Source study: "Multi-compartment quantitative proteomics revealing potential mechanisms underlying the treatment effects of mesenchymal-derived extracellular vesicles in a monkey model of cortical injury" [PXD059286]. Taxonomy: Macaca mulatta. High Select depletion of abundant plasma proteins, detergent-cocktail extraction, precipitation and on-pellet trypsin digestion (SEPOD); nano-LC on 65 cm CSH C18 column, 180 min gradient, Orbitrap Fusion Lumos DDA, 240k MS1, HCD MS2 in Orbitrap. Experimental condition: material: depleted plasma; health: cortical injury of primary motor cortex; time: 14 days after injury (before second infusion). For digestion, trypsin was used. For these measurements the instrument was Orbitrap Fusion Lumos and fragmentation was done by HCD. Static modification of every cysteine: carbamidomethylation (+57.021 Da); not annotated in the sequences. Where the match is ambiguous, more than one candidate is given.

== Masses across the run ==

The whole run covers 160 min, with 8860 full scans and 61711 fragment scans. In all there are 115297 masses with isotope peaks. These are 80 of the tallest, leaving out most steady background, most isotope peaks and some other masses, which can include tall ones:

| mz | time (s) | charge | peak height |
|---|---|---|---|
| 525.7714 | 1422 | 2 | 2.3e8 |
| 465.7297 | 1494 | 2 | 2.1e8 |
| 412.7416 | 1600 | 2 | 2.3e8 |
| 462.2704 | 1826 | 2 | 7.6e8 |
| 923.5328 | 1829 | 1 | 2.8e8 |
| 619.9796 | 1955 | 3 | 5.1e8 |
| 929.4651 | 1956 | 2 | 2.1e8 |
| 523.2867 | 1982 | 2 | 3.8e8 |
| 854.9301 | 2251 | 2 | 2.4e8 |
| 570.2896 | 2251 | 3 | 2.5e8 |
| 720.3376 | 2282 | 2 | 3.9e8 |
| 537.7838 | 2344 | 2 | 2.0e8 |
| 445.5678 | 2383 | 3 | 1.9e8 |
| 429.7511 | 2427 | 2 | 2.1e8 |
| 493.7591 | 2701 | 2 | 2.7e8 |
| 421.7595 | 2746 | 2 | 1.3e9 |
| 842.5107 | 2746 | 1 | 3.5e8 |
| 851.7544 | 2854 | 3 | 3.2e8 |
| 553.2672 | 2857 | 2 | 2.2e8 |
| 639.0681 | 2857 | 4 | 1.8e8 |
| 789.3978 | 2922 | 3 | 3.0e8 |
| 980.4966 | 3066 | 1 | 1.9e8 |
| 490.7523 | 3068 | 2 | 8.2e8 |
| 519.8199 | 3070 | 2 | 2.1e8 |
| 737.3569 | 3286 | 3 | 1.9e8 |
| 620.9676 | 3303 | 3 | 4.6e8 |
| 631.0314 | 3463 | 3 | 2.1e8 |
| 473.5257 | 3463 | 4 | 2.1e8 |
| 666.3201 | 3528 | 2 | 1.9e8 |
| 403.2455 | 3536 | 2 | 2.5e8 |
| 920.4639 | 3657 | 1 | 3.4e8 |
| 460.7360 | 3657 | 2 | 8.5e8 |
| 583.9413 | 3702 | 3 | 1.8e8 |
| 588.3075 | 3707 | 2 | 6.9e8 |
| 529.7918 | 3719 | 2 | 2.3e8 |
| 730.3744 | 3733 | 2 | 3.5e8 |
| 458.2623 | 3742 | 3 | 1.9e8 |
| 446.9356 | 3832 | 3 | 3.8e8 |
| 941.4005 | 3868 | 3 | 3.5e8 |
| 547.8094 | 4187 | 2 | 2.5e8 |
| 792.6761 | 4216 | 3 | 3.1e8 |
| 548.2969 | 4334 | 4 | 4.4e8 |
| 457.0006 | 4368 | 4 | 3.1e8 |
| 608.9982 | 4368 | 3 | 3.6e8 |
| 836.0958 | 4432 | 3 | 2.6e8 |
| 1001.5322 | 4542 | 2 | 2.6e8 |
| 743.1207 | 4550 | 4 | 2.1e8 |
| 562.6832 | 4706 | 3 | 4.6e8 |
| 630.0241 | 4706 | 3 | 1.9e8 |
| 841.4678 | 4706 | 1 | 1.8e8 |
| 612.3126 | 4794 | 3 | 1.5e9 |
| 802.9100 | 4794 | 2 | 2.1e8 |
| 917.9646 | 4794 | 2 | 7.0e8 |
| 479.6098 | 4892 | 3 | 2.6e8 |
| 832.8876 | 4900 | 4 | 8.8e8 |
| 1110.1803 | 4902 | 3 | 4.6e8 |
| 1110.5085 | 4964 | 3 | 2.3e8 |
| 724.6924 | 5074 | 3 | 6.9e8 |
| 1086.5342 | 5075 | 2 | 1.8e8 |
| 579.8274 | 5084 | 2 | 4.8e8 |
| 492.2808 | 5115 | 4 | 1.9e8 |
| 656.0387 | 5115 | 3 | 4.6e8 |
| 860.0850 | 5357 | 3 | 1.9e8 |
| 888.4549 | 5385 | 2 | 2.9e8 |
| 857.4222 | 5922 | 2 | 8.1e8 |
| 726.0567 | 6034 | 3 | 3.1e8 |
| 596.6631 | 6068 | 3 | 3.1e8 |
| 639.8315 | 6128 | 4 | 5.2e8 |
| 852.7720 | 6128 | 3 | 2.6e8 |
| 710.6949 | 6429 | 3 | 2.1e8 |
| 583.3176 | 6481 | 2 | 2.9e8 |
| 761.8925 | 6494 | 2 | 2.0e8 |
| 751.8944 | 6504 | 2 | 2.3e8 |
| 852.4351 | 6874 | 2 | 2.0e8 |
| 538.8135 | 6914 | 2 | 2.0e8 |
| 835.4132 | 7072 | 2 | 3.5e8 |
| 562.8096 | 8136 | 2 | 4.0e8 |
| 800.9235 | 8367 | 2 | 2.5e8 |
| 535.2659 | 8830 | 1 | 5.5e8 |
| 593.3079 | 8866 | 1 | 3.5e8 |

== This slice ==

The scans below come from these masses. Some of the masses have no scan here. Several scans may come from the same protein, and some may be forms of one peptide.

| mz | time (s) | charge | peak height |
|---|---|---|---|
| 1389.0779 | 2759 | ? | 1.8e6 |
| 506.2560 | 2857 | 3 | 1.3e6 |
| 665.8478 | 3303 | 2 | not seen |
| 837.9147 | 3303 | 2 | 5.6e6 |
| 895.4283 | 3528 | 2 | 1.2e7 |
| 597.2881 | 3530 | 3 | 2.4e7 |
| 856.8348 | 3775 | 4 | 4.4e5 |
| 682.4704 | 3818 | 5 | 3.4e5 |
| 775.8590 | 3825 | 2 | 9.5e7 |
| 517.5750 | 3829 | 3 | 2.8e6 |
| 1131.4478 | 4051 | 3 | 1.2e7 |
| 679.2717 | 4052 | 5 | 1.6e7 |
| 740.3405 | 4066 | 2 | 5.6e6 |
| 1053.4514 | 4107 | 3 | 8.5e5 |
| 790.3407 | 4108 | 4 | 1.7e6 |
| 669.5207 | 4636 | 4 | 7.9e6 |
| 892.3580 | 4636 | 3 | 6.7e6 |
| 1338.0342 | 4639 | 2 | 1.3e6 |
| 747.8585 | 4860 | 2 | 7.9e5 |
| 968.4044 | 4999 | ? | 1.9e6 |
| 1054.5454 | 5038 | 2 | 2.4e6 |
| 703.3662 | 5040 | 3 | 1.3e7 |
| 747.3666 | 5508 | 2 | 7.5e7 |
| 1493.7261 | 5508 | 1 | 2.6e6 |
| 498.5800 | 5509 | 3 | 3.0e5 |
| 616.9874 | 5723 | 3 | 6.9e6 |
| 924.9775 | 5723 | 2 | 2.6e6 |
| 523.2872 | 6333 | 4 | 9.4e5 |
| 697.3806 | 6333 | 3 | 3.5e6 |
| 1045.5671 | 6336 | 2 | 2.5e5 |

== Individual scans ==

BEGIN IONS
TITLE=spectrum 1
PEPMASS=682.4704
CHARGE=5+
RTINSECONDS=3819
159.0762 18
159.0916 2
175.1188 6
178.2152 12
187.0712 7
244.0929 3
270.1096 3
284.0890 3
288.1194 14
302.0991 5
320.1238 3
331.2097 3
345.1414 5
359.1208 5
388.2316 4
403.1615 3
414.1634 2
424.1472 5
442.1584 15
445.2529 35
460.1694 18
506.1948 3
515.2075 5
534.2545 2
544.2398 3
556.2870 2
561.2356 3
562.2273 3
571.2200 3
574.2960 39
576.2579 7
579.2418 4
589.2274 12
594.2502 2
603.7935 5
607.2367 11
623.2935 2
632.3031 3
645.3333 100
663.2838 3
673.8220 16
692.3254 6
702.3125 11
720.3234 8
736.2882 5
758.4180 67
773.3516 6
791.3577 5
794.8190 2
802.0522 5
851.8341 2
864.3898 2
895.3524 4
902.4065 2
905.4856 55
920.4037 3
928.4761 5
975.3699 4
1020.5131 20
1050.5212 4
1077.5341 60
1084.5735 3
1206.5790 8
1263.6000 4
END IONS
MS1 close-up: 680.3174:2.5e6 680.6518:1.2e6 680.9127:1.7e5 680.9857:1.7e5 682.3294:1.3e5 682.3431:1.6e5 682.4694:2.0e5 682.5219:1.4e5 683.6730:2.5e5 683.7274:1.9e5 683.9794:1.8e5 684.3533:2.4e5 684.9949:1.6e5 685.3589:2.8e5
ID: HQSACKDSDWPFCSDEDW(+15.99)NYKCPSGCR (0.30) or anything else (0.70)
From: Fibrinogen alpha chain (FGA, F6UZ60), if the peptide is right
Explained peaks: 576.2579 y(5) | 175.1188 y(1) | 736.2882 y(6) | 515.2075 b(9) 2+ | 895.3524 y(14) 2+ | 975.3699 y(15) 2+ | 663.2838 y(10)-H2O 2+ | 159.0916 imm. W | 864.3898 y(7) | 851.8341 y(13) 2+

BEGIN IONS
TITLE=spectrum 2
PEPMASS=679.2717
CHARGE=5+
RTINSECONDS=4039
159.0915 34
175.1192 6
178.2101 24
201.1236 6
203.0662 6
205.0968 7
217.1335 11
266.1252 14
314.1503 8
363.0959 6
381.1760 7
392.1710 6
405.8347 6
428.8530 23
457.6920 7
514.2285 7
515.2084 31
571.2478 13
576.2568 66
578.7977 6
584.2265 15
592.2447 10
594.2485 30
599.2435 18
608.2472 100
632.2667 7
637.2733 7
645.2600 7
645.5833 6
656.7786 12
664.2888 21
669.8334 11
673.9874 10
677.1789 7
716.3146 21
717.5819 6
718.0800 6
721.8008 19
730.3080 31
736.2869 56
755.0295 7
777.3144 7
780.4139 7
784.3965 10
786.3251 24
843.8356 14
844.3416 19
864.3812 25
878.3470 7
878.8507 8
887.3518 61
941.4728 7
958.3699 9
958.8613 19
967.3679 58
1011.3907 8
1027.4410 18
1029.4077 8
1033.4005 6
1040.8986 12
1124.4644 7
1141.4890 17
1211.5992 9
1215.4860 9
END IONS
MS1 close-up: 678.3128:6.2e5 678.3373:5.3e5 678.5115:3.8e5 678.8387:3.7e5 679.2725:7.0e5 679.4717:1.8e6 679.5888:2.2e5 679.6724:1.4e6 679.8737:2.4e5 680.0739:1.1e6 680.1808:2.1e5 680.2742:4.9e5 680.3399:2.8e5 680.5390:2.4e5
ID: HQSACKDSDWPFCSDEDWNYKCPSGCR (0.99)
From: Fibrinogen alpha chain (FGA, F6UZ60)
Explained peaks: 608.2472 b(10) 2+ | 576.2568 y(5) | 887.3518 y(14) 2+ | 967.3679 y(15) 2+ | 736.2869 y(6) | 159.0915 imm. W | 730.3080 b(12) 2+ | 515.2084 b(9) 2+ | 864.3812 y(7) | 786.3251 y(12) 2+ | 664.2888 y(10) 2+ | 844.3416 y(13) 2+ M+1 | 958.8613 y(15)-NH3 2+ | 721.8008 y(11) 2+ | 599.2435 b(10)-H2O 2+ | 1027.4410 y(8) | 1141.4890 y(9) | 584.2265 b(5) | 266.1252 b(2) | 843.8356 y(13) 2+ | 571.2478 y(9) 2+ | 1040.8986 y(16) 2+ | 656.7786 b(11) 2+ | 1215.4860 b(10) | 958.3699 y(15)-H2O 2+ | 878.8507 y(14)-H2O 2+ M+1 | 1029.4077 b(9) | 1011.3907 b(9)-H2O | 777.3144 y(12)-H2O 2+ | 457.6920 b(8) 2+ | 1124.4644 y(9)-NH3 | 514.2285 y(8) 2+ | 878.3470 y(14)-H2O 2+ | 392.1710 y(3) | 363.0959 internal-CSD | 405.8347 b(10) 3+ | 203.0662 internal-DS | 175.1192 y(1)

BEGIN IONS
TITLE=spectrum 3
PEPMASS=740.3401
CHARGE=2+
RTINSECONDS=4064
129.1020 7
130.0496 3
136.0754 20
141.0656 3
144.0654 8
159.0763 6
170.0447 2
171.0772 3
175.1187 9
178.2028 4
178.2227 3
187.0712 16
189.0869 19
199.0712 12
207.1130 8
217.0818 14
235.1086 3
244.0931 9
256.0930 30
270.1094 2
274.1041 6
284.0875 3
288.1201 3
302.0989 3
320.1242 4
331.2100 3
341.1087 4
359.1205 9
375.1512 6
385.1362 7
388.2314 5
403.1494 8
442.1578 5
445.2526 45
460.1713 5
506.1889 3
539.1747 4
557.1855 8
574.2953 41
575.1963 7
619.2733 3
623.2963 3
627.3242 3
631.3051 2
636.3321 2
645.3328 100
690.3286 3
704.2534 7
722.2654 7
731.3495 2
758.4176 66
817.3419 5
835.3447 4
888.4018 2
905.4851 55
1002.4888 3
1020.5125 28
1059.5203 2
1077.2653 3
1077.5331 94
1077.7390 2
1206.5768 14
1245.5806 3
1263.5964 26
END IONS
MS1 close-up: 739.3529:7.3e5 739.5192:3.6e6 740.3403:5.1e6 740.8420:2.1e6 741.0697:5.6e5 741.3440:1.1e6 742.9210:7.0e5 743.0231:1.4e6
ID: DTGEGDFLAEGGGVR (0.99)
From: Fibrinogen alpha chain (FGA, F6UZ60)
Explained peaks: 645.3328 y(7) | 1077.5331 y(11) | 758.4176 y(8) | 905.4851 y(9) | 445.2526 y(5) | 574.2953 y(6) | 256.0930 b(3)-H2O | 1020.5125 y(10) | 1263.5964 y(13) | 189.0869 a(2) | 187.0712 internal-GE | 217.0818 b(2) | 1206.5768 y(12) | 199.0712 b(2)-H2O | 359.1205 internal-GEGD | 175.1187 y(1) | 244.0931 internal-GEG | 403.1494 b(4) | 557.1855 b(6)-H2O | 575.1963 b(6) | 704.2534 b(7)-H2O | 385.1362 b(4)-H2O | 722.2654 b(7) | 375.1512 a(4) | 159.0763 internal-TG | 274.1041 b(3) | 460.1713 b(5) | 388.2314 y(4) | 817.3419 b(8)-H2O | 442.1578 b(5)-H2O | 835.3447 b(8) | 320.1242 internal-GDF | 623.2963 y(13)-H2O 2+ | 284.0875 internal-EGD-H2O | 288.1201 internal-TGE | 627.3242 y(7)-H2O | 302.0989 internal-EGD | 141.0656 internal-TG-H2O | 331.2100 y(3) | 1245.5806 y(13)-H2O | 1059.5203 y(11)-H2O | 270.1094 internal-TGE-H2O

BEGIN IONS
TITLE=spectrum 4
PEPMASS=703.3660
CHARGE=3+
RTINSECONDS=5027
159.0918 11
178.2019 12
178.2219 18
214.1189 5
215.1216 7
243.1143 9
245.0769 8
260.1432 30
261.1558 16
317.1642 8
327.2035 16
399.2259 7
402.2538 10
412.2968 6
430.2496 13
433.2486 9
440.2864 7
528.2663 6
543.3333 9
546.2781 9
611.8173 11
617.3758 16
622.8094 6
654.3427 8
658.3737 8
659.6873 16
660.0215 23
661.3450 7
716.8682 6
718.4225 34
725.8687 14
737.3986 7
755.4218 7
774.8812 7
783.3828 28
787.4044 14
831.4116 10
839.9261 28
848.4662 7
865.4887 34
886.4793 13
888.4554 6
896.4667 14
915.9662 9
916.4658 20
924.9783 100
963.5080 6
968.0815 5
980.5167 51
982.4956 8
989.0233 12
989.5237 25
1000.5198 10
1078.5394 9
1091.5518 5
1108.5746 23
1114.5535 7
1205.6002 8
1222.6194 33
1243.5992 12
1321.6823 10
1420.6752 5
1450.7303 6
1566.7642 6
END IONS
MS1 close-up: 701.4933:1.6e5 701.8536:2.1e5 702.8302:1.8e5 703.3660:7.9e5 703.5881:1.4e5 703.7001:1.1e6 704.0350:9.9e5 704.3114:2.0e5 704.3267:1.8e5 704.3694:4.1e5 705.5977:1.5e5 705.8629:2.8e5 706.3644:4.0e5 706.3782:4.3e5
ID: MKGLIDEVNQDFTSRINK (0.99)
From: Fibrinogen alpha chain (FGA, F6UZ60)
Explained peaks: 924.9783 y(16) 2+ | 980.5167 y(8) | 718.4225 y(6) | 865.4887 y(7) | 1222.6194 y(10) | 260.1432 b(2) | 783.3828 y(13) 2+ | 839.9261 y(14) 2+ | 989.5237 y(17) 2+ M+1 | 1108.5746 y(9) | 660.0215 y(17) 3+ M+1 | 916.4658 y(16)-NH3 2+ | 617.3758 y(5) | 659.6873 y(17) 3+ | 261.1558 y(2) | 725.8687 y(12) 2+ | 787.4044 b(7) | 896.4667 y(15) 2+ | 886.4793 b(8) | 430.2496 b(4) | 989.0233 y(17) 2+ | 1243.5992 b(11) | 611.8173 y(10) 2+ | 1000.5198 b(9) | 1321.6823 y(11) | 831.4116 y(14)-NH3 2+ | 402.2538 a(4) | 915.9662 b(16)-NH3 2+ | 433.2486 y(7) 2+ | 543.3333 b(5) | 546.2781 y(9)-NH3 2+ | 243.1143 b(2)-NH3 | 982.4956 b(9)-H2O | 1205.6002 y(10)-NH3 | 245.0769 internal-DE | 317.1642 b(3) | 661.3450 y(11) 2+ | 848.4662 y(7)-NH3 | 399.2259 internal-GLID | 716.8682 y(12)-H2O 2+ | 1450.7303 y(12) | 214.1189 internal-VN | 1091.5518 y(9)-NH3

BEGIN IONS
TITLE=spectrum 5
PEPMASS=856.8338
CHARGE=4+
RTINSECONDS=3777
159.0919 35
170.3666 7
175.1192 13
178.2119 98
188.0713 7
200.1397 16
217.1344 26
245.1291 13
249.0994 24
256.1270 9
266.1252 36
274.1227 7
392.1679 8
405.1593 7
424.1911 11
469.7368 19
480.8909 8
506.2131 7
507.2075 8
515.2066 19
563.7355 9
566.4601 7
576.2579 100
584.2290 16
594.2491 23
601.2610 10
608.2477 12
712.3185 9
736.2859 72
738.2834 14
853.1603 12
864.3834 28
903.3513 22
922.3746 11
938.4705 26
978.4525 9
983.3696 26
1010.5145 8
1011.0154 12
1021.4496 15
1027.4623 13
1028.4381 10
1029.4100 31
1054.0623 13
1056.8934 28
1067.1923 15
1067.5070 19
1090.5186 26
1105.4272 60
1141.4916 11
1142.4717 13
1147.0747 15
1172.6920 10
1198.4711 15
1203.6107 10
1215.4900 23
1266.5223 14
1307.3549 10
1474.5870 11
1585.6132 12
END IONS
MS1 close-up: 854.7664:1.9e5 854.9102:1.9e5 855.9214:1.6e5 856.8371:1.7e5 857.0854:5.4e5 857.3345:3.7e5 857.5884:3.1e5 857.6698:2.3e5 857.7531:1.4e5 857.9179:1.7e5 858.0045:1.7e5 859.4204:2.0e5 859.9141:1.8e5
Relative to scan 2, the neutral mass is about 31.98 Da heavier. The peaks in common include scan 2's b(10) 2+, y(1), y(3), y(5), y(6), y(7), y(8) and y(9). Shifted by that mass, divided by the ion's charge: that scan's y(14) 2+ to 903.3513, y(15) 2+ to 983.3696, y(16) 2+ to 1056.8934.
ID: HQSACKDSDWPFCSDEDW(+31.99)NYKCPSGCR (0.85) or anything else (0.15)
From: Fibrinogen alpha chain (FGA, F6UZ60)
Explained peaks: 576.2579 y(5) | 736.2859 y(6) | 1105.4272 y(17) 2+ | 266.1252 b(2) | 159.0919 imm. W | 1029.4100 b(9) | 1056.8934 y(16) 2+ | 864.3834 y(7) | 217.1344 internal-PF-CO | 983.3696 y(15) 2+ | 249.0994 b(2)-NH3 | 1215.4900 b(10) | 903.3513 y(14) 2+ | 515.2066 b(9) 2+ | 584.2290 b(5) | 1198.4711 y(18) 2+ | 245.1291 internal-PF | 1027.4623 y(8) | 175.1192 y(1) | 608.2477 b(10) 2+ | 1585.6132 y(12)-H2O | 424.1911 b(4) | 1141.4916 y(9) | 1474.5870 y(11) | 712.3185 b(6) | 392.1679 y(3) | 405.1593 internal-PFC

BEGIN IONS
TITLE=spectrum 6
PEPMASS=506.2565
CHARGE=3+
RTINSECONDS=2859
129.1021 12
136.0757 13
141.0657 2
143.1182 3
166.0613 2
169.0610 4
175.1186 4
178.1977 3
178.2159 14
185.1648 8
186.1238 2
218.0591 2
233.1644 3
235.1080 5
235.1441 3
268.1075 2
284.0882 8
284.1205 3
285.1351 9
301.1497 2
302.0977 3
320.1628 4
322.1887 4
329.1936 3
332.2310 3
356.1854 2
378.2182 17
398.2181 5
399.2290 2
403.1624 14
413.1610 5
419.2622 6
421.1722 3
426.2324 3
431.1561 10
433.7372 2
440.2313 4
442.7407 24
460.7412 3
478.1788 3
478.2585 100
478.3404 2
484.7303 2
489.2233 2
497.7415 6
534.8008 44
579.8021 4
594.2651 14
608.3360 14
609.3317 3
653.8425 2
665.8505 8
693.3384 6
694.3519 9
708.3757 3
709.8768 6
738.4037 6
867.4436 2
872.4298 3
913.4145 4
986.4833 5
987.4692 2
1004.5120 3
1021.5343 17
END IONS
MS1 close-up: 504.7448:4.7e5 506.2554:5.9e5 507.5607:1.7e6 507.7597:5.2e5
ID: EGDFLAEGGGVRGPR (0.99)
From: Fibrinogen alpha chain (FGA, F6UZ60)
Explained peaks: 478.2585 y(10) 2+ | 534.8008 y(11) 2+ | 442.7407 y(9) 2+ | 378.2182 y(8) 2+ | 608.3360 y(12) 2+ | 431.1561 b(4)-H2O | 694.3519 y(14) 2+ | 284.0882 b(3)-H2O | 665.8505 y(13) 2+ | 738.4037 y(8)-NH3 | 169.0610 b(2)-H2O | 175.1186 y(1) | 302.0977 b(3) | 329.1936 y(3) | 867.4436 y(9)-NH3 | 433.7372 y(9)-H2O 2+

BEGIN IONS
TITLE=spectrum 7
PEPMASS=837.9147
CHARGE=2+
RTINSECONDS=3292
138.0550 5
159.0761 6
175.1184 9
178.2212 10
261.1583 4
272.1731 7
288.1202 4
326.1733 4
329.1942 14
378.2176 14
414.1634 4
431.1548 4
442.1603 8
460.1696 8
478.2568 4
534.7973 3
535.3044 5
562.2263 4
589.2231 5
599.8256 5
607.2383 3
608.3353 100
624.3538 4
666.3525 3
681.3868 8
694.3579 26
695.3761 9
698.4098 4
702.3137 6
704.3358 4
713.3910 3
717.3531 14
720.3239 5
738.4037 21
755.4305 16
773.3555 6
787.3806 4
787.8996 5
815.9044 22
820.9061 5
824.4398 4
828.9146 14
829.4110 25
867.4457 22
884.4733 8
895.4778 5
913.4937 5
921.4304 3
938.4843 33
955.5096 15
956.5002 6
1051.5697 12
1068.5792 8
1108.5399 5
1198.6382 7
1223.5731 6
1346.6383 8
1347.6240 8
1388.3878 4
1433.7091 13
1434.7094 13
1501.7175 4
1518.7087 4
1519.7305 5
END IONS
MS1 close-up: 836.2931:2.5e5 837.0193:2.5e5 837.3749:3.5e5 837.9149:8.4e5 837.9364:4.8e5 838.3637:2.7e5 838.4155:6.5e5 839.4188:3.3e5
Against scan 6, this peptide measures about 158.07 Da heavier. Recurring here: that scan's y(1), y(3), y(8) 2+, y(10) 2+, y(11) 2+, y(12) 2+ and y(14) 2+. Moved by the same mass: that scan's b(3) to 460.1696 (b(5) here).
ID: TGEGDFLAEGGGVRGPR (0.99)
From: Fibrinogen alpha chain (FGA, F6UZ60)
Explained peaks: 608.3353 y(12) 2+ | 938.4843 y(10)-NH3 | 694.3579 y(14) 2+ | 829.4110 prec-NH3 2+ | 867.4457 y(9)-NH3 | 738.4037 y(8)-NH3 | 755.4305 y(8) | 955.5096 y(10) | 329.1942 y(3) | 828.9146 prec-H2O 2+ | 378.2176 y(8) 2+ | 1051.5697 y(11)-NH3 | 175.1184 y(1) | 460.1696 b(5) | 1346.6383 b(14) | 681.3868 y(7)-NH3 | 884.4733 y(9) | 442.1603 b(5)-H2O | 272.1731 y(2) | 1198.6382 y(12)-NH3 | 773.3555 b(8)-H2O | 159.0761 b(2) | 702.3137 b(7)-H2O | 589.2231 b(6)-H2O | 599.8256 y(12)-NH3 2+ | 720.3239 b(7) | 261.1583 internal-FL | 478.2568 y(10) 2+ | 698.4098 y(7) | 288.1202 b(3) | 624.3538 y(6)-NH3 | 607.2383 b(6) | 534.7973 y(11) 2+

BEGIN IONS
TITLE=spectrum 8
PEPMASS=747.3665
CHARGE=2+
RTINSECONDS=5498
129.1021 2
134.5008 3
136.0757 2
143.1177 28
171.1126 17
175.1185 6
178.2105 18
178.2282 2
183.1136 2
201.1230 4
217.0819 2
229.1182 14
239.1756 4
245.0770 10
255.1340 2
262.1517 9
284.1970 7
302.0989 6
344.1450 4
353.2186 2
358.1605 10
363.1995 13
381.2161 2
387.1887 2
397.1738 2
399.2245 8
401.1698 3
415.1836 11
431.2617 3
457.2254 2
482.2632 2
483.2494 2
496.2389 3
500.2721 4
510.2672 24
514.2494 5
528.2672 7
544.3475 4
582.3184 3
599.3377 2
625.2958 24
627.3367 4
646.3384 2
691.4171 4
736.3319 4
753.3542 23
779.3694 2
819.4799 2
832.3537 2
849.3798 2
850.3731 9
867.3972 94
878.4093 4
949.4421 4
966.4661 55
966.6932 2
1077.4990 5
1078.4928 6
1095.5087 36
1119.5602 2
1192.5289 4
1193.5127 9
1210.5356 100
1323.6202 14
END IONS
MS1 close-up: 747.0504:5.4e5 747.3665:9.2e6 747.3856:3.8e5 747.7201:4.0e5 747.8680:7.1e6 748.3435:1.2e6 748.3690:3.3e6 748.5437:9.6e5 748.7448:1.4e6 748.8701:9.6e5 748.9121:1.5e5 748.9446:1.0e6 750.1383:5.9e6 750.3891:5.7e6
ID: GLIDEVNQDFTSR (0.99)
From: Fibrinogen alpha chain (FGA, F6UZ60)
Explained peaks: 1210.5356 y(10) | 867.3972 y(7) | 966.4661 y(8) | 1095.5087 y(9) | 143.1177 a(2) | 625.2958 y(5) | 510.2672 y(4) | 753.3542 y(6) | 171.1126 b(2) | 229.1182 internal-ID | 1323.6202 y(11) | 363.1995 y(3) | 358.1605 internal-IDE | 245.0770 internal-DE | 850.3731 y(7)-NH3 | 1193.5127 y(10)-NH3 | 262.1517 y(2) | 399.2245 b(4) | 528.2672 b(5) | 284.1970 b(3) | 1078.4928 y(9)-H2O M+1 | 175.1185 y(1) | 1077.4990 y(9)-H2O | 736.3319 y(6)-NH3 | 344.1450 internal-DEV | 201.1230 internal-ID-CO | 949.4421 y(8)-NH3 | 500.2721 a(5) | 1192.5289 y(10)-H2O | 627.3367 b(6) | 849.3798 y(7)-H2O | 599.3377 a(6) | 381.2161 b(4)-H2O | 217.0819 internal-DE-CO

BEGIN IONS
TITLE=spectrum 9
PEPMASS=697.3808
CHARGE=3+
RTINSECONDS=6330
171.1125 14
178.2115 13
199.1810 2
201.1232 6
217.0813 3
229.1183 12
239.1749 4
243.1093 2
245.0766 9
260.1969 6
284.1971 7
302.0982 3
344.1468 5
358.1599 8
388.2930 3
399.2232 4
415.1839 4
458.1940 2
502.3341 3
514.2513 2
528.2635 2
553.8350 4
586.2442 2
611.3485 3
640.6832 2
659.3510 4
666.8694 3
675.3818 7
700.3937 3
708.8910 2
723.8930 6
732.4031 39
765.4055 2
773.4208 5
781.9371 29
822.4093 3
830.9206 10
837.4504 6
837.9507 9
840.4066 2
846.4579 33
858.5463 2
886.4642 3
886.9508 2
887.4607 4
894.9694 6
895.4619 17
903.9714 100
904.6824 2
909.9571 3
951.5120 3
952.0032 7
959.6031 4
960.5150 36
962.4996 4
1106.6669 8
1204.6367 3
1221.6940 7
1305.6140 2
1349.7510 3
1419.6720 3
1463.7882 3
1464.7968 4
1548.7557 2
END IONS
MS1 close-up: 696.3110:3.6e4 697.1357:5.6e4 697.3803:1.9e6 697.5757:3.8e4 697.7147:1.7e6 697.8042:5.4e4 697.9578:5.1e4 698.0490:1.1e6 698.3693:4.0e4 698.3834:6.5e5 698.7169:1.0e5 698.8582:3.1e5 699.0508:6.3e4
Against scan 8, the neutral mass is about 596.40 Da heavier. Shared peaks include scan 8's b(2), b(3), b(4) and b(5). Moved by the same mass: scan 8's y(2) to 858.5463 (y(7) here), y(3) to 959.6031 (y(8) here), y(4) to 1106.6669 (y(9) here), y(5) to 1221.6940 (y(10) here), y(6) to 1349.7510 (y(11) here).
ID: GLIDEVNQDFTSRINKLK (0.99)
From: Fibrinogen alpha chain (FGA, F6UZ60)
Explained peaks: 903.9714 y(15) 2+ | 732.4031 y(12) 2+ | 960.5150 y(16) 2+ | 846.4579 y(14) 2+ | 781.9371 y(13) 2+ | 895.4619 y(15)-NH3 2+ | 171.1125 b(2) | 229.1183 internal-ID | 245.0766 internal-DE | 837.9507 y(14)-NH3 2+ | 358.1599 internal-IDE | 1106.6669 y(9) | 1221.6940 y(10) | 952.0032 y(16)-NH3 2+ | 675.3818 y(11) 2+ | 284.1971 b(3) | 260.1969 y(2) | 837.4504 y(14)-H2O 2+ | 723.8930 y(12)-NH3 2+ | 201.1232 internal-ID-CO | 894.9694 y(15)-H2O 2+ | 773.4208 y(13)-NH3 2+ | 344.1468 internal-DEV | 1464.7968 y(12) M+1 | 553.8350 y(9) 2+ | 959.6031 y(8) | 399.2232 b(4) | 1463.7882 y(12) | 951.5120 y(16)-H2O 2+ | 611.3485 y(10) 2+ | 217.0813 internal-DE-CO | 666.8694 y(11)-NH3 2+ | 1349.7510 y(11) | 502.3341 y(4) | 388.2930 y(3) | 858.5463 y(7) | 243.1093 internal-NQ | 528.2635 b(5)

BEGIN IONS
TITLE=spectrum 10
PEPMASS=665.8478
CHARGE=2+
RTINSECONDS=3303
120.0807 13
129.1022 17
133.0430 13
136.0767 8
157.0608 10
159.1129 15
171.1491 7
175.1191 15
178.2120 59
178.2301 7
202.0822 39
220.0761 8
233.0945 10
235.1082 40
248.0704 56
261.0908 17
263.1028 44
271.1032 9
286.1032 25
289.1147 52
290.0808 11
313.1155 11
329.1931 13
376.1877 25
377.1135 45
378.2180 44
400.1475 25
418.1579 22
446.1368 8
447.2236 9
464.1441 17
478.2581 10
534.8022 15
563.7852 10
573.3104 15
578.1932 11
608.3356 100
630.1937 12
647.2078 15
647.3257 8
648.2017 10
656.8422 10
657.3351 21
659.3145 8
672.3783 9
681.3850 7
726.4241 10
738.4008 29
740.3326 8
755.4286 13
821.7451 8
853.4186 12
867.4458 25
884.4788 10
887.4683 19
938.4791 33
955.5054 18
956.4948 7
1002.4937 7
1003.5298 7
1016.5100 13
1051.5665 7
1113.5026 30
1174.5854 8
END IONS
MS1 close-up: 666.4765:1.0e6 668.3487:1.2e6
Compared with scan 6, this peptide measures about 186.07 Da lighter. Recurring here: that scan's y(1), y(3), y(8) 2+, y(10) 2+, y(11) 2+ and y(12) 2+.
ID: DFLAEGGGVRGPR (0.99)
From: Fibrinogen alpha chain (FGA, F6UZ60)
Explained peaks: 608.3356 y(12) 2+ | 263.1028 b(2) | 378.2180 y(8) 2+ | 235.1082 a(2) | 938.4791 y(10)-NH3 | 738.4008 y(8)-NH3 | 376.1877 b(3) | 867.4458 y(9)-NH3 | 657.3351 prec-NH3 2+ | 955.5054 y(10) | 175.1191 y(1) | 534.8022 y(11) 2+ | 329.1931 y(3) | 120.0807 imm. F | 755.4286 y(8) | 884.4788 y(9) | 656.8422 prec-H2O 2+ | 478.2581 y(10) 2+ | 447.2236 b(4) | 1051.5665 y(11)-NH3 | 1002.4937 b(10) | 681.3850 y(7)-NH3

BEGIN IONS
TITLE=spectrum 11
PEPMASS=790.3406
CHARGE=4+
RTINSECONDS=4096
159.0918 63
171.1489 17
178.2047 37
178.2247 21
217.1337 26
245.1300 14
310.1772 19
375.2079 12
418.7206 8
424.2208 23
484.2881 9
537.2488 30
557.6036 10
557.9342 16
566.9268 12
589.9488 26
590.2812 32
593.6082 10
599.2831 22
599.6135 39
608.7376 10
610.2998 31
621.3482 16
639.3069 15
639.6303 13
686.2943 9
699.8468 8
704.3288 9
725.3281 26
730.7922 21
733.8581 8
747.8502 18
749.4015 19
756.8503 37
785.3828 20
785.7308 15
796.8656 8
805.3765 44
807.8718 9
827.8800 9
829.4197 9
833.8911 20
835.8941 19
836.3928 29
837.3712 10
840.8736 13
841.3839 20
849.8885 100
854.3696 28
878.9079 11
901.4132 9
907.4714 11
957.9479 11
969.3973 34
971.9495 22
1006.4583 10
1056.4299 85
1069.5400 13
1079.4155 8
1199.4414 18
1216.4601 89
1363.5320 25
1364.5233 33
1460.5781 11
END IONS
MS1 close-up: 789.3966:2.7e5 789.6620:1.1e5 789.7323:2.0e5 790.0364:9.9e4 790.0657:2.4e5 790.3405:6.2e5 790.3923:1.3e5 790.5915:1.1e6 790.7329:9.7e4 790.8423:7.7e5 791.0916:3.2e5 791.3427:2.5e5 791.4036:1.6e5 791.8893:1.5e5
ID: VVERHQSACKDSDWPFCSDEDWNYK (0.99)
From: Fibrinogen alpha chain (FGA, F6UZ60)
Explained peaks: 849.8885 b(14) 2+ | 1216.4601 y(9) | 1056.4299 y(8) | 159.0918 imm. W | 599.6135 b(15) 3+ M+1 | 756.8503 b(13) 2+ | 969.3973 y(7) | 610.2998 y(4) | 854.3696 y(6) | 725.3281 y(5) | 217.1337 internal-PF-CO | 1363.5320 y(10) | 424.2208 y(3) | 599.2831 b(15) 3+ | 971.9495 b(16) 2+ | 730.7922 y(11) 2+ | 841.3839 b(14)-NH3 2+ | 749.4015 b(6) | 310.1772 y(2) | 747.8502 b(13)-H2O 2+ | 1199.4414 y(9)-NH3 | 171.1489 a(2) | 621.3482 b(5) | 245.1300 internal-PF | 840.8736 b(14)-H2O 2+ | 375.2079 b(6) 2+ | 566.9268 b(14) 3+ | 907.4714 b(8) | 1460.5781 y(11) | 608.7376 y(9) 2+ | 484.2881 b(4) | 418.7206 b(7) 2+

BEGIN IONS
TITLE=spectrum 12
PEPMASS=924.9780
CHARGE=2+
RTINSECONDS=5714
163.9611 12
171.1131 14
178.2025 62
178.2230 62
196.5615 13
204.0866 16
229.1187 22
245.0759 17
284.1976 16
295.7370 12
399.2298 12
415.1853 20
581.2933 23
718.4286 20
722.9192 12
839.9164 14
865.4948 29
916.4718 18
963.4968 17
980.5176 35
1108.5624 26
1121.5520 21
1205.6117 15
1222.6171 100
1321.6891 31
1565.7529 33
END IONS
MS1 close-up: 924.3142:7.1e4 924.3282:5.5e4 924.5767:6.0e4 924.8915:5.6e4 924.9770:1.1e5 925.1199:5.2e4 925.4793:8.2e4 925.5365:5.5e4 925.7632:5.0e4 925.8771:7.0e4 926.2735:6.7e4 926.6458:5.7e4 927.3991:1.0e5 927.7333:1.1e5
Relative to scan 9, the neutral mass is about 241.18 Da lighter. Recurring here: scan 9's b(2), b(3) and b(4). Moved by the same mass: that scan's y(8) to 718.4286 (y(6) here), y(9) to 865.4948 (y(7) here), y(10) to 980.5176 (y(8) here), y(11) to 1108.5624 (y(9) here), y(12) to 1222.6171 (y(10) here).
ID: GLIDEVNQDFTSRINK (0.99)
From: Fibrinogen alpha chain (FGA, F6UZ60)
Explained peaks: 1222.6171 y(10) | 980.5176 y(8) | 1565.7529 y(13) | 1321.6891 y(11) | 865.4948 y(7) | 1108.5624 y(9) | 229.1187 internal-ID | 718.4286 y(6) | 916.4718 prec-NH3 2+ | 245.0759 internal-DE | 963.4968 y(8)-NH3 | 284.1976 b(3) | 1205.6117 y(10)-NH3 | 171.1131 b(2) | 839.9164 y(14) 2+ | 399.2298 b(4)

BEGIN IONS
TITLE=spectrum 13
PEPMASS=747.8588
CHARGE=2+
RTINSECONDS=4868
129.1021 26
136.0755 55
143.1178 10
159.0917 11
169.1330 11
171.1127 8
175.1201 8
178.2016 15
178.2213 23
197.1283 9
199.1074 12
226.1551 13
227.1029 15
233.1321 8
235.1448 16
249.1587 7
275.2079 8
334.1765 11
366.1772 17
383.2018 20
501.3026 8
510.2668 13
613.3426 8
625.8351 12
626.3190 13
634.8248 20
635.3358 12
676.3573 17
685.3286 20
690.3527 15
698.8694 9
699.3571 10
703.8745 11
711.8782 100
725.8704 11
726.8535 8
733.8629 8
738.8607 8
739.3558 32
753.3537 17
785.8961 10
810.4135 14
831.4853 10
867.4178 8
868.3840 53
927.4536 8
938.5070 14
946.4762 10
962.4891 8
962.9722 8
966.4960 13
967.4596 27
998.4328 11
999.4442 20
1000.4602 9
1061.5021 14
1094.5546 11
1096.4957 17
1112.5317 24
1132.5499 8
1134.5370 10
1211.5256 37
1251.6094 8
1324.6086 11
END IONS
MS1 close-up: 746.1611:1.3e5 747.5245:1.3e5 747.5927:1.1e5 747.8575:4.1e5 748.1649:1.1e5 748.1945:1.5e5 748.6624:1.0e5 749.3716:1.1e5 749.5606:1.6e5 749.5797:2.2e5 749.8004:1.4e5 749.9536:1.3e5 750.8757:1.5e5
Against scan 8, this peptide measures about 0.98 Da heavier. Recurring here: scan 8's b(2), y(1), y(4) and y(6). Moved by the same mass: scan 8's y(7) to 868.3840, y(8) to 967.4596, y(9) to 1096.4957, y(10) to 1211.5256, y(11) to 1324.6086.
ID: GLIDEVN(+0.98)QDFTSR (0.98)
From: Fibrinogen alpha chain (FGA, F6UZ60)
Explained peaks: 868.3840 y(7) | 1211.5256 y(10) | 739.3558 prec-NH3 2+ | 967.4596 y(8) | 1096.4957 y(9) | 753.3537 y(6) | 510.2668 y(4) | 1324.6086 y(11) | 143.1178 a(2) | 738.8607 prec-H2O 2+ | 175.1201 y(1) | 171.1127 b(2)

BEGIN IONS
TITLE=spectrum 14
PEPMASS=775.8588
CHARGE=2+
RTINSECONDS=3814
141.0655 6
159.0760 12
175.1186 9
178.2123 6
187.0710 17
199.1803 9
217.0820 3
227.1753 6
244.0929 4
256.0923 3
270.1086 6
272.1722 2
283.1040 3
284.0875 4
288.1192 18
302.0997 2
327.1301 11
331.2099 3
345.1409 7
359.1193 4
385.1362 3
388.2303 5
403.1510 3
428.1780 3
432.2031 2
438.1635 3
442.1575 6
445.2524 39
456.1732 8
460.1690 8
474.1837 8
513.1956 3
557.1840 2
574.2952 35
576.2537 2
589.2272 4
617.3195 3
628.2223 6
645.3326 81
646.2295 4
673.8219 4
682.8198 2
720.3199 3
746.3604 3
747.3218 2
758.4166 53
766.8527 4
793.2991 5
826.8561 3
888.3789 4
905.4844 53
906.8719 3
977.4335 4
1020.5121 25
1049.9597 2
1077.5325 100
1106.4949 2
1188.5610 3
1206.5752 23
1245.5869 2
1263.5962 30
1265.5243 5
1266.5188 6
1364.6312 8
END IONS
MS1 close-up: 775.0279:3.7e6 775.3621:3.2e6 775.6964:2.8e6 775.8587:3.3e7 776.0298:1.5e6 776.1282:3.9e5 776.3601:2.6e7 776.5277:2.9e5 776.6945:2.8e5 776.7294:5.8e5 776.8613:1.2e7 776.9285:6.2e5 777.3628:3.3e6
Compared with scan 3, this peptide measures about 71.04 Da heavier. Shared peaks include scan 3's y(6), y(7), y(8), y(9), y(10), y(11), y(12) and y(13). Shifted by that mass: that scan's b(2) to 288.1192 (b(3) here), b(3) to 345.1409 (b(4) here), b(4) to 474.1837 (b(5) here), b(6) to 646.2295 (b(7) here), b(7) to 793.2991 (b(8) here).
ID: ADTGEGDFLAEGGGVR (0.99)
From: Fibrinogen alpha chain (FGA, F6UZ60)
Explained peaks: 1077.5325 y(11) | 645.3326 y(7) | 758.4166 y(8) | 905.4844 y(9) | 445.2524 y(5) | 574.2952 y(6) | 1263.5962 y(13) | 1020.5121 y(10) | 1206.5752 y(12) | 288.1192 b(3) | 187.0710 b(2) | 159.0760 a(2) | 327.1301 b(4)-H2O | 175.1186 y(1) | 474.1837 b(5) | 456.1732 b(5)-H2O | 345.1409 b(4) | 628.2223 b(7)-H2O | 270.1086 b(3)-H2O | 793.2991 b(8) | 388.2303 y(4) | 646.2295 b(7) | 888.3789 b(9)-H2O | 284.0875 internal-EGD-H2O | 359.1193 internal-GEGD | 766.8527 prec-H2O 2+ | 244.0929 internal-GEG | 673.8219 y(14)-H2O 2+ | 331.2099 y(3) | 1188.5610 y(12)-H2O | 217.0820 internal-DT | 513.1956 b(6)-H2O | 682.8198 y(14) 2+ | 302.0997 internal-EGD | 1245.5869 y(13)-H2O
Likely interfering peptide: LLATLCSAEVCQCAEGKCPR [z=3] - 227.1753 b(2) | 272.1722 y(2) | 432.2031 y(3) | 617.3195 y(5) | 746.3604 y(6) | 977.4335 y(8) | 1265.5243 y(10)

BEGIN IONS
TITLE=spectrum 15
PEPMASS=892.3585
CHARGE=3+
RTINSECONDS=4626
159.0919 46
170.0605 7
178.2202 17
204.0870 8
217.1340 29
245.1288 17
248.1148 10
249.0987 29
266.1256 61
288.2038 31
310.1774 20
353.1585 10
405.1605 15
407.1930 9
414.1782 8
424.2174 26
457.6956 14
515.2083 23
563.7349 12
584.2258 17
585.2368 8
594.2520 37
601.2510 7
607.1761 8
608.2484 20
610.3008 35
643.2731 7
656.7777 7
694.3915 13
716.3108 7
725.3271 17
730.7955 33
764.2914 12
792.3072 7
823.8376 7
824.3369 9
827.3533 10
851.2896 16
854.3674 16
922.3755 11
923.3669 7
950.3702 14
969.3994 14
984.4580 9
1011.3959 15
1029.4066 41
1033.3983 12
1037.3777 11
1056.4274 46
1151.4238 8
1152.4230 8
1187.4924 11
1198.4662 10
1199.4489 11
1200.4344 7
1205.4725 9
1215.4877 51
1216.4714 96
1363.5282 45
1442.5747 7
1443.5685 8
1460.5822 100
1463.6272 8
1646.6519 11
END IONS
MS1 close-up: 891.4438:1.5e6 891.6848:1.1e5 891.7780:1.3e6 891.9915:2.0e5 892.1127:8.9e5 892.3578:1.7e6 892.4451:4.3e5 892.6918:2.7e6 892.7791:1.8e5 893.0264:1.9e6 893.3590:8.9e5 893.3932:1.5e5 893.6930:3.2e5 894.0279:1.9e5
Compared with scan 11, this peptide measures about 483.28 Da lighter. Shared peaks include that scan's y(5), y(6), y(7), y(8), y(9), y(10), y(11) and y(11) 2+. Shifted by that mass, divided by the ion's charge: that scan's b(6) to 266.1256 (b(2) here), b(13) 2+ to 515.2083 (b(9) 2+ here), b(14) 2+ to 608.2484 (b(10) 2+ here).
ID: HQSACKDSDWPFCSDEDWNYK (0.99)
From: Fibrinogen alpha chain (FGA, F6UZ60)
Explained peaks: 1460.5822 y(11) | 1216.4714 y(9) | 266.1256 b(2) | 1215.4877 b(10) | 1056.4274 y(8) | 159.0919 imm. W | 1363.5282 y(10) | 1029.4066 b(9) | 610.3008 y(4) | 730.7955 y(11) 2+ | 249.0987 b(2)-NH3 | 217.1340 internal-PF-CO | 424.2174 y(3) | 515.2083 b(9) 2+ | 310.1774 y(2) | 608.2484 b(10) 2+ | 725.3271 y(5) | 584.2258 b(5) | 245.1288 internal-PF | 854.3674 y(6) | 405.1605 internal-PFC | 1011.3959 b(9)-H2O | 969.3994 y(7) | 457.6956 b(8) 2+ | 1033.3983 b(17) 2+ | 1646.6519 y(12) | 1187.4924 a(10) | 248.1148 b(2)-H2O | 1198.4662 b(10)-NH3 | 827.3533 b(7) | 353.1585 b(3) | 1205.4725 y(19) 2+ | 824.3369 y(12) 2+ M+1 | 407.1930 y(3)-NH3 | 1443.5685 y(11)-NH3 | 204.0870 b(4)-NH3 2+ | 414.1782 b(7) 2+ | 1442.5747 b(12)-NH3 | 656.7777 b(11) 2+ | 823.8376 y(12) 2+

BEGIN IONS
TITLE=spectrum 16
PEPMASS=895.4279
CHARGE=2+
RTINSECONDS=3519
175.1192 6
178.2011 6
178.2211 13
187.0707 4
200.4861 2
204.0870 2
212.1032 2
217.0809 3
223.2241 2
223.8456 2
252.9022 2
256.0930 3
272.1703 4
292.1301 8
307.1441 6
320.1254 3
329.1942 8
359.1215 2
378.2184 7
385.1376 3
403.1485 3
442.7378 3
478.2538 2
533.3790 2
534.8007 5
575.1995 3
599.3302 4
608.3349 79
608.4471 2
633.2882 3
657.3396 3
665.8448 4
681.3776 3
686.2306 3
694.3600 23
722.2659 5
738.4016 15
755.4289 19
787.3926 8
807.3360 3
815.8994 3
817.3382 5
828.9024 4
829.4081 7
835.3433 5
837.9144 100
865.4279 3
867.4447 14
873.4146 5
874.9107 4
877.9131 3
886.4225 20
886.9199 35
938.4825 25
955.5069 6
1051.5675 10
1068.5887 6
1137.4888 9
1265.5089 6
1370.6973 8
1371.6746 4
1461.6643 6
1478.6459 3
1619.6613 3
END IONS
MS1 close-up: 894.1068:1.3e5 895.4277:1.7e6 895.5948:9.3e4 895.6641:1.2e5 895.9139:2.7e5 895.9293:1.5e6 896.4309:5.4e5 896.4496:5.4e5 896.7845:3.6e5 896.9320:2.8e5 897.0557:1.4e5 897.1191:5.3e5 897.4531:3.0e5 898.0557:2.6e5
Against scan 7, the neutral mass is about 115.03 Da heavier. Shared peaks include scan 7's y(2), y(3), y(8), y(10), y(10) 2+, y(11) 2+, y(12) 2+ and y(14) 2+. Moved by the same mass: that scan's b(3) to 403.1485 (b(4) here), b(5) to 575.1995 (b(6) here), b(6) to 722.2659 (b(7) here), b(7) to 835.3433 (b(8) here), b(14) to 1461.6643 (b(15) here).
ID: DTGEGDFLAEGGGVRGPR (0.99)
From: Fibrinogen alpha chain (FGA, F6UZ60)
Explained peaks: 837.9144 y(17) 2+ | 608.3349 y(12) 2+ | 886.9199 prec-NH3 2+ | 938.4825 y(10)-NH3 | 694.3600 y(14) 2+ | 886.4225 prec-H2O 2+ | 755.4289 y(8) | 738.4016 y(8)-NH3 | 867.4447 y(9)-NH3 | 1051.5675 y(11)-NH3 | 787.3926 y(16) 2+ | 329.1942 y(3) | 1370.6973 y(14)-NH3 | 829.4081 y(17)-NH3 2+ | 955.5069 y(10) | 1461.6643 b(15) | 1068.5887 y(11) | 175.1192 y(1) | 722.2659 b(7) | 817.3382 b(8)-H2O | 835.3433 b(8) | 534.8007 y(11) 2+ | 828.9024 y(17)-H2O 2+ | 272.1703 y(2) | 665.8448 y(13) 2+ | 599.3302 y(12)-H2O 2+ | 187.0707 internal-GE | 256.0930 b(3)-H2O | 681.3776 y(7)-NH3 | 575.1995 b(6) | 320.1254 internal-GDF | 385.1376 b(4)-H2O | 217.0809 b(2) | 442.7378 y(9) 2+ | 403.1485 b(4) | 657.3396 y(13)-NH3 2+ | 478.2538 y(10) 2+ | 359.1215 internal-GEGD

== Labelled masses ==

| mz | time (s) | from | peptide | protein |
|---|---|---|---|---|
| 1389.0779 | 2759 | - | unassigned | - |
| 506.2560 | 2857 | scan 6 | EGDFLAEGGGVRGPR | FGA |
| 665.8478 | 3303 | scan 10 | DFLAEGGGVRGPR | FGA |
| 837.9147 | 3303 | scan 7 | TGEGDFLAEGGGVRGPR | FGA |
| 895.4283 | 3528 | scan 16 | DTGEGDFLAEGGGVRGPR | FGA |
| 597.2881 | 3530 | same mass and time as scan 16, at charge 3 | DTGEGDFLAEGGGVRGPR | FGA |
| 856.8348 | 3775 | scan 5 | HQSACKDSDWPFCSDEDW(+31.99)NYKCPSGCR | FGA |
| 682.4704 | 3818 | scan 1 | HQSACKDSDWPFCSDEDW(+15.99)NYKCPSGCR (only a guess) | FGA, if the peptide is right |
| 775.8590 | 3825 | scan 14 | ADTGEGDFLAEGGGVR | FGA |
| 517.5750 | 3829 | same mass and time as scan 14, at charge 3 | ADTGEGDFLAEGGGVR | FGA |
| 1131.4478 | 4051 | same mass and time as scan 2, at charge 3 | HQSACKDSDWPFCSDEDWNYKCPSGCR | FGA |
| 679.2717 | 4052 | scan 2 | HQSACKDSDWPFCSDEDWNYKCPSGCR | FGA |
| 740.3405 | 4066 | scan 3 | DTGEGDFLAEGGGVR | FGA |
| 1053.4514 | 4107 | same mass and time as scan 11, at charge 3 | VVERHQSACKDSDWPFCSDEDWNYK | FGA |
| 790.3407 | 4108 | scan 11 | VVERHQSACKDSDWPFCSDEDWNYK | FGA |
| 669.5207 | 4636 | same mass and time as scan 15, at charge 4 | HQSACKDSDWPFCSDEDWNYK | FGA |
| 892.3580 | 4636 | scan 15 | HQSACKDSDWPFCSDEDWNYK | FGA |
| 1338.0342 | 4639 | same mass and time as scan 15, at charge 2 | HQSACKDSDWPFCSDEDWNYK | FGA |
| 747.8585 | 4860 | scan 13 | GLIDEVN(+0.98)QDFTSR | FGA |
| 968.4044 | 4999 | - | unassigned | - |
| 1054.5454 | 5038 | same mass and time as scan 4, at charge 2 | MKGLIDEVNQDFTSRINK | FGA |
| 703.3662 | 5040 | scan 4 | MKGLIDEVNQDFTSRINK | FGA |
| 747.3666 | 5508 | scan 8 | GLIDEVNQDFTSR | FGA |
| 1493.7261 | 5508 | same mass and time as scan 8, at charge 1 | GLIDEVNQDFTSR | FGA |
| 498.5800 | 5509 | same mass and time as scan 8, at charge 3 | GLIDEVNQDFTSR | FGA |
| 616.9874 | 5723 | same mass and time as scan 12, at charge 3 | GLIDEVNQDFTSRINK | FGA |
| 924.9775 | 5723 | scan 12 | GLIDEVNQDFTSRINK | FGA |
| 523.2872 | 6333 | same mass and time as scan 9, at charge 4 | GLIDEVNQDFTSRINKLK | FGA |
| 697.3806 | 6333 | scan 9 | GLIDEVNQDFTSRINKLK | FGA |
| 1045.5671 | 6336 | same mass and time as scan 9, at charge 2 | GLIDEVNQDFTSRINKLK | FGA |

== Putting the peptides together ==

- Scans 2, 3, 4, 5, 6, 7, 8, 9, 10, 11, 12, 13, 14, 15 and 16: 13 peptides of Fibrinogen alpha chain (FGA, F6UZ60). These scans cover residues 47-116 of its 928 residues. Scan 1 may belong here too.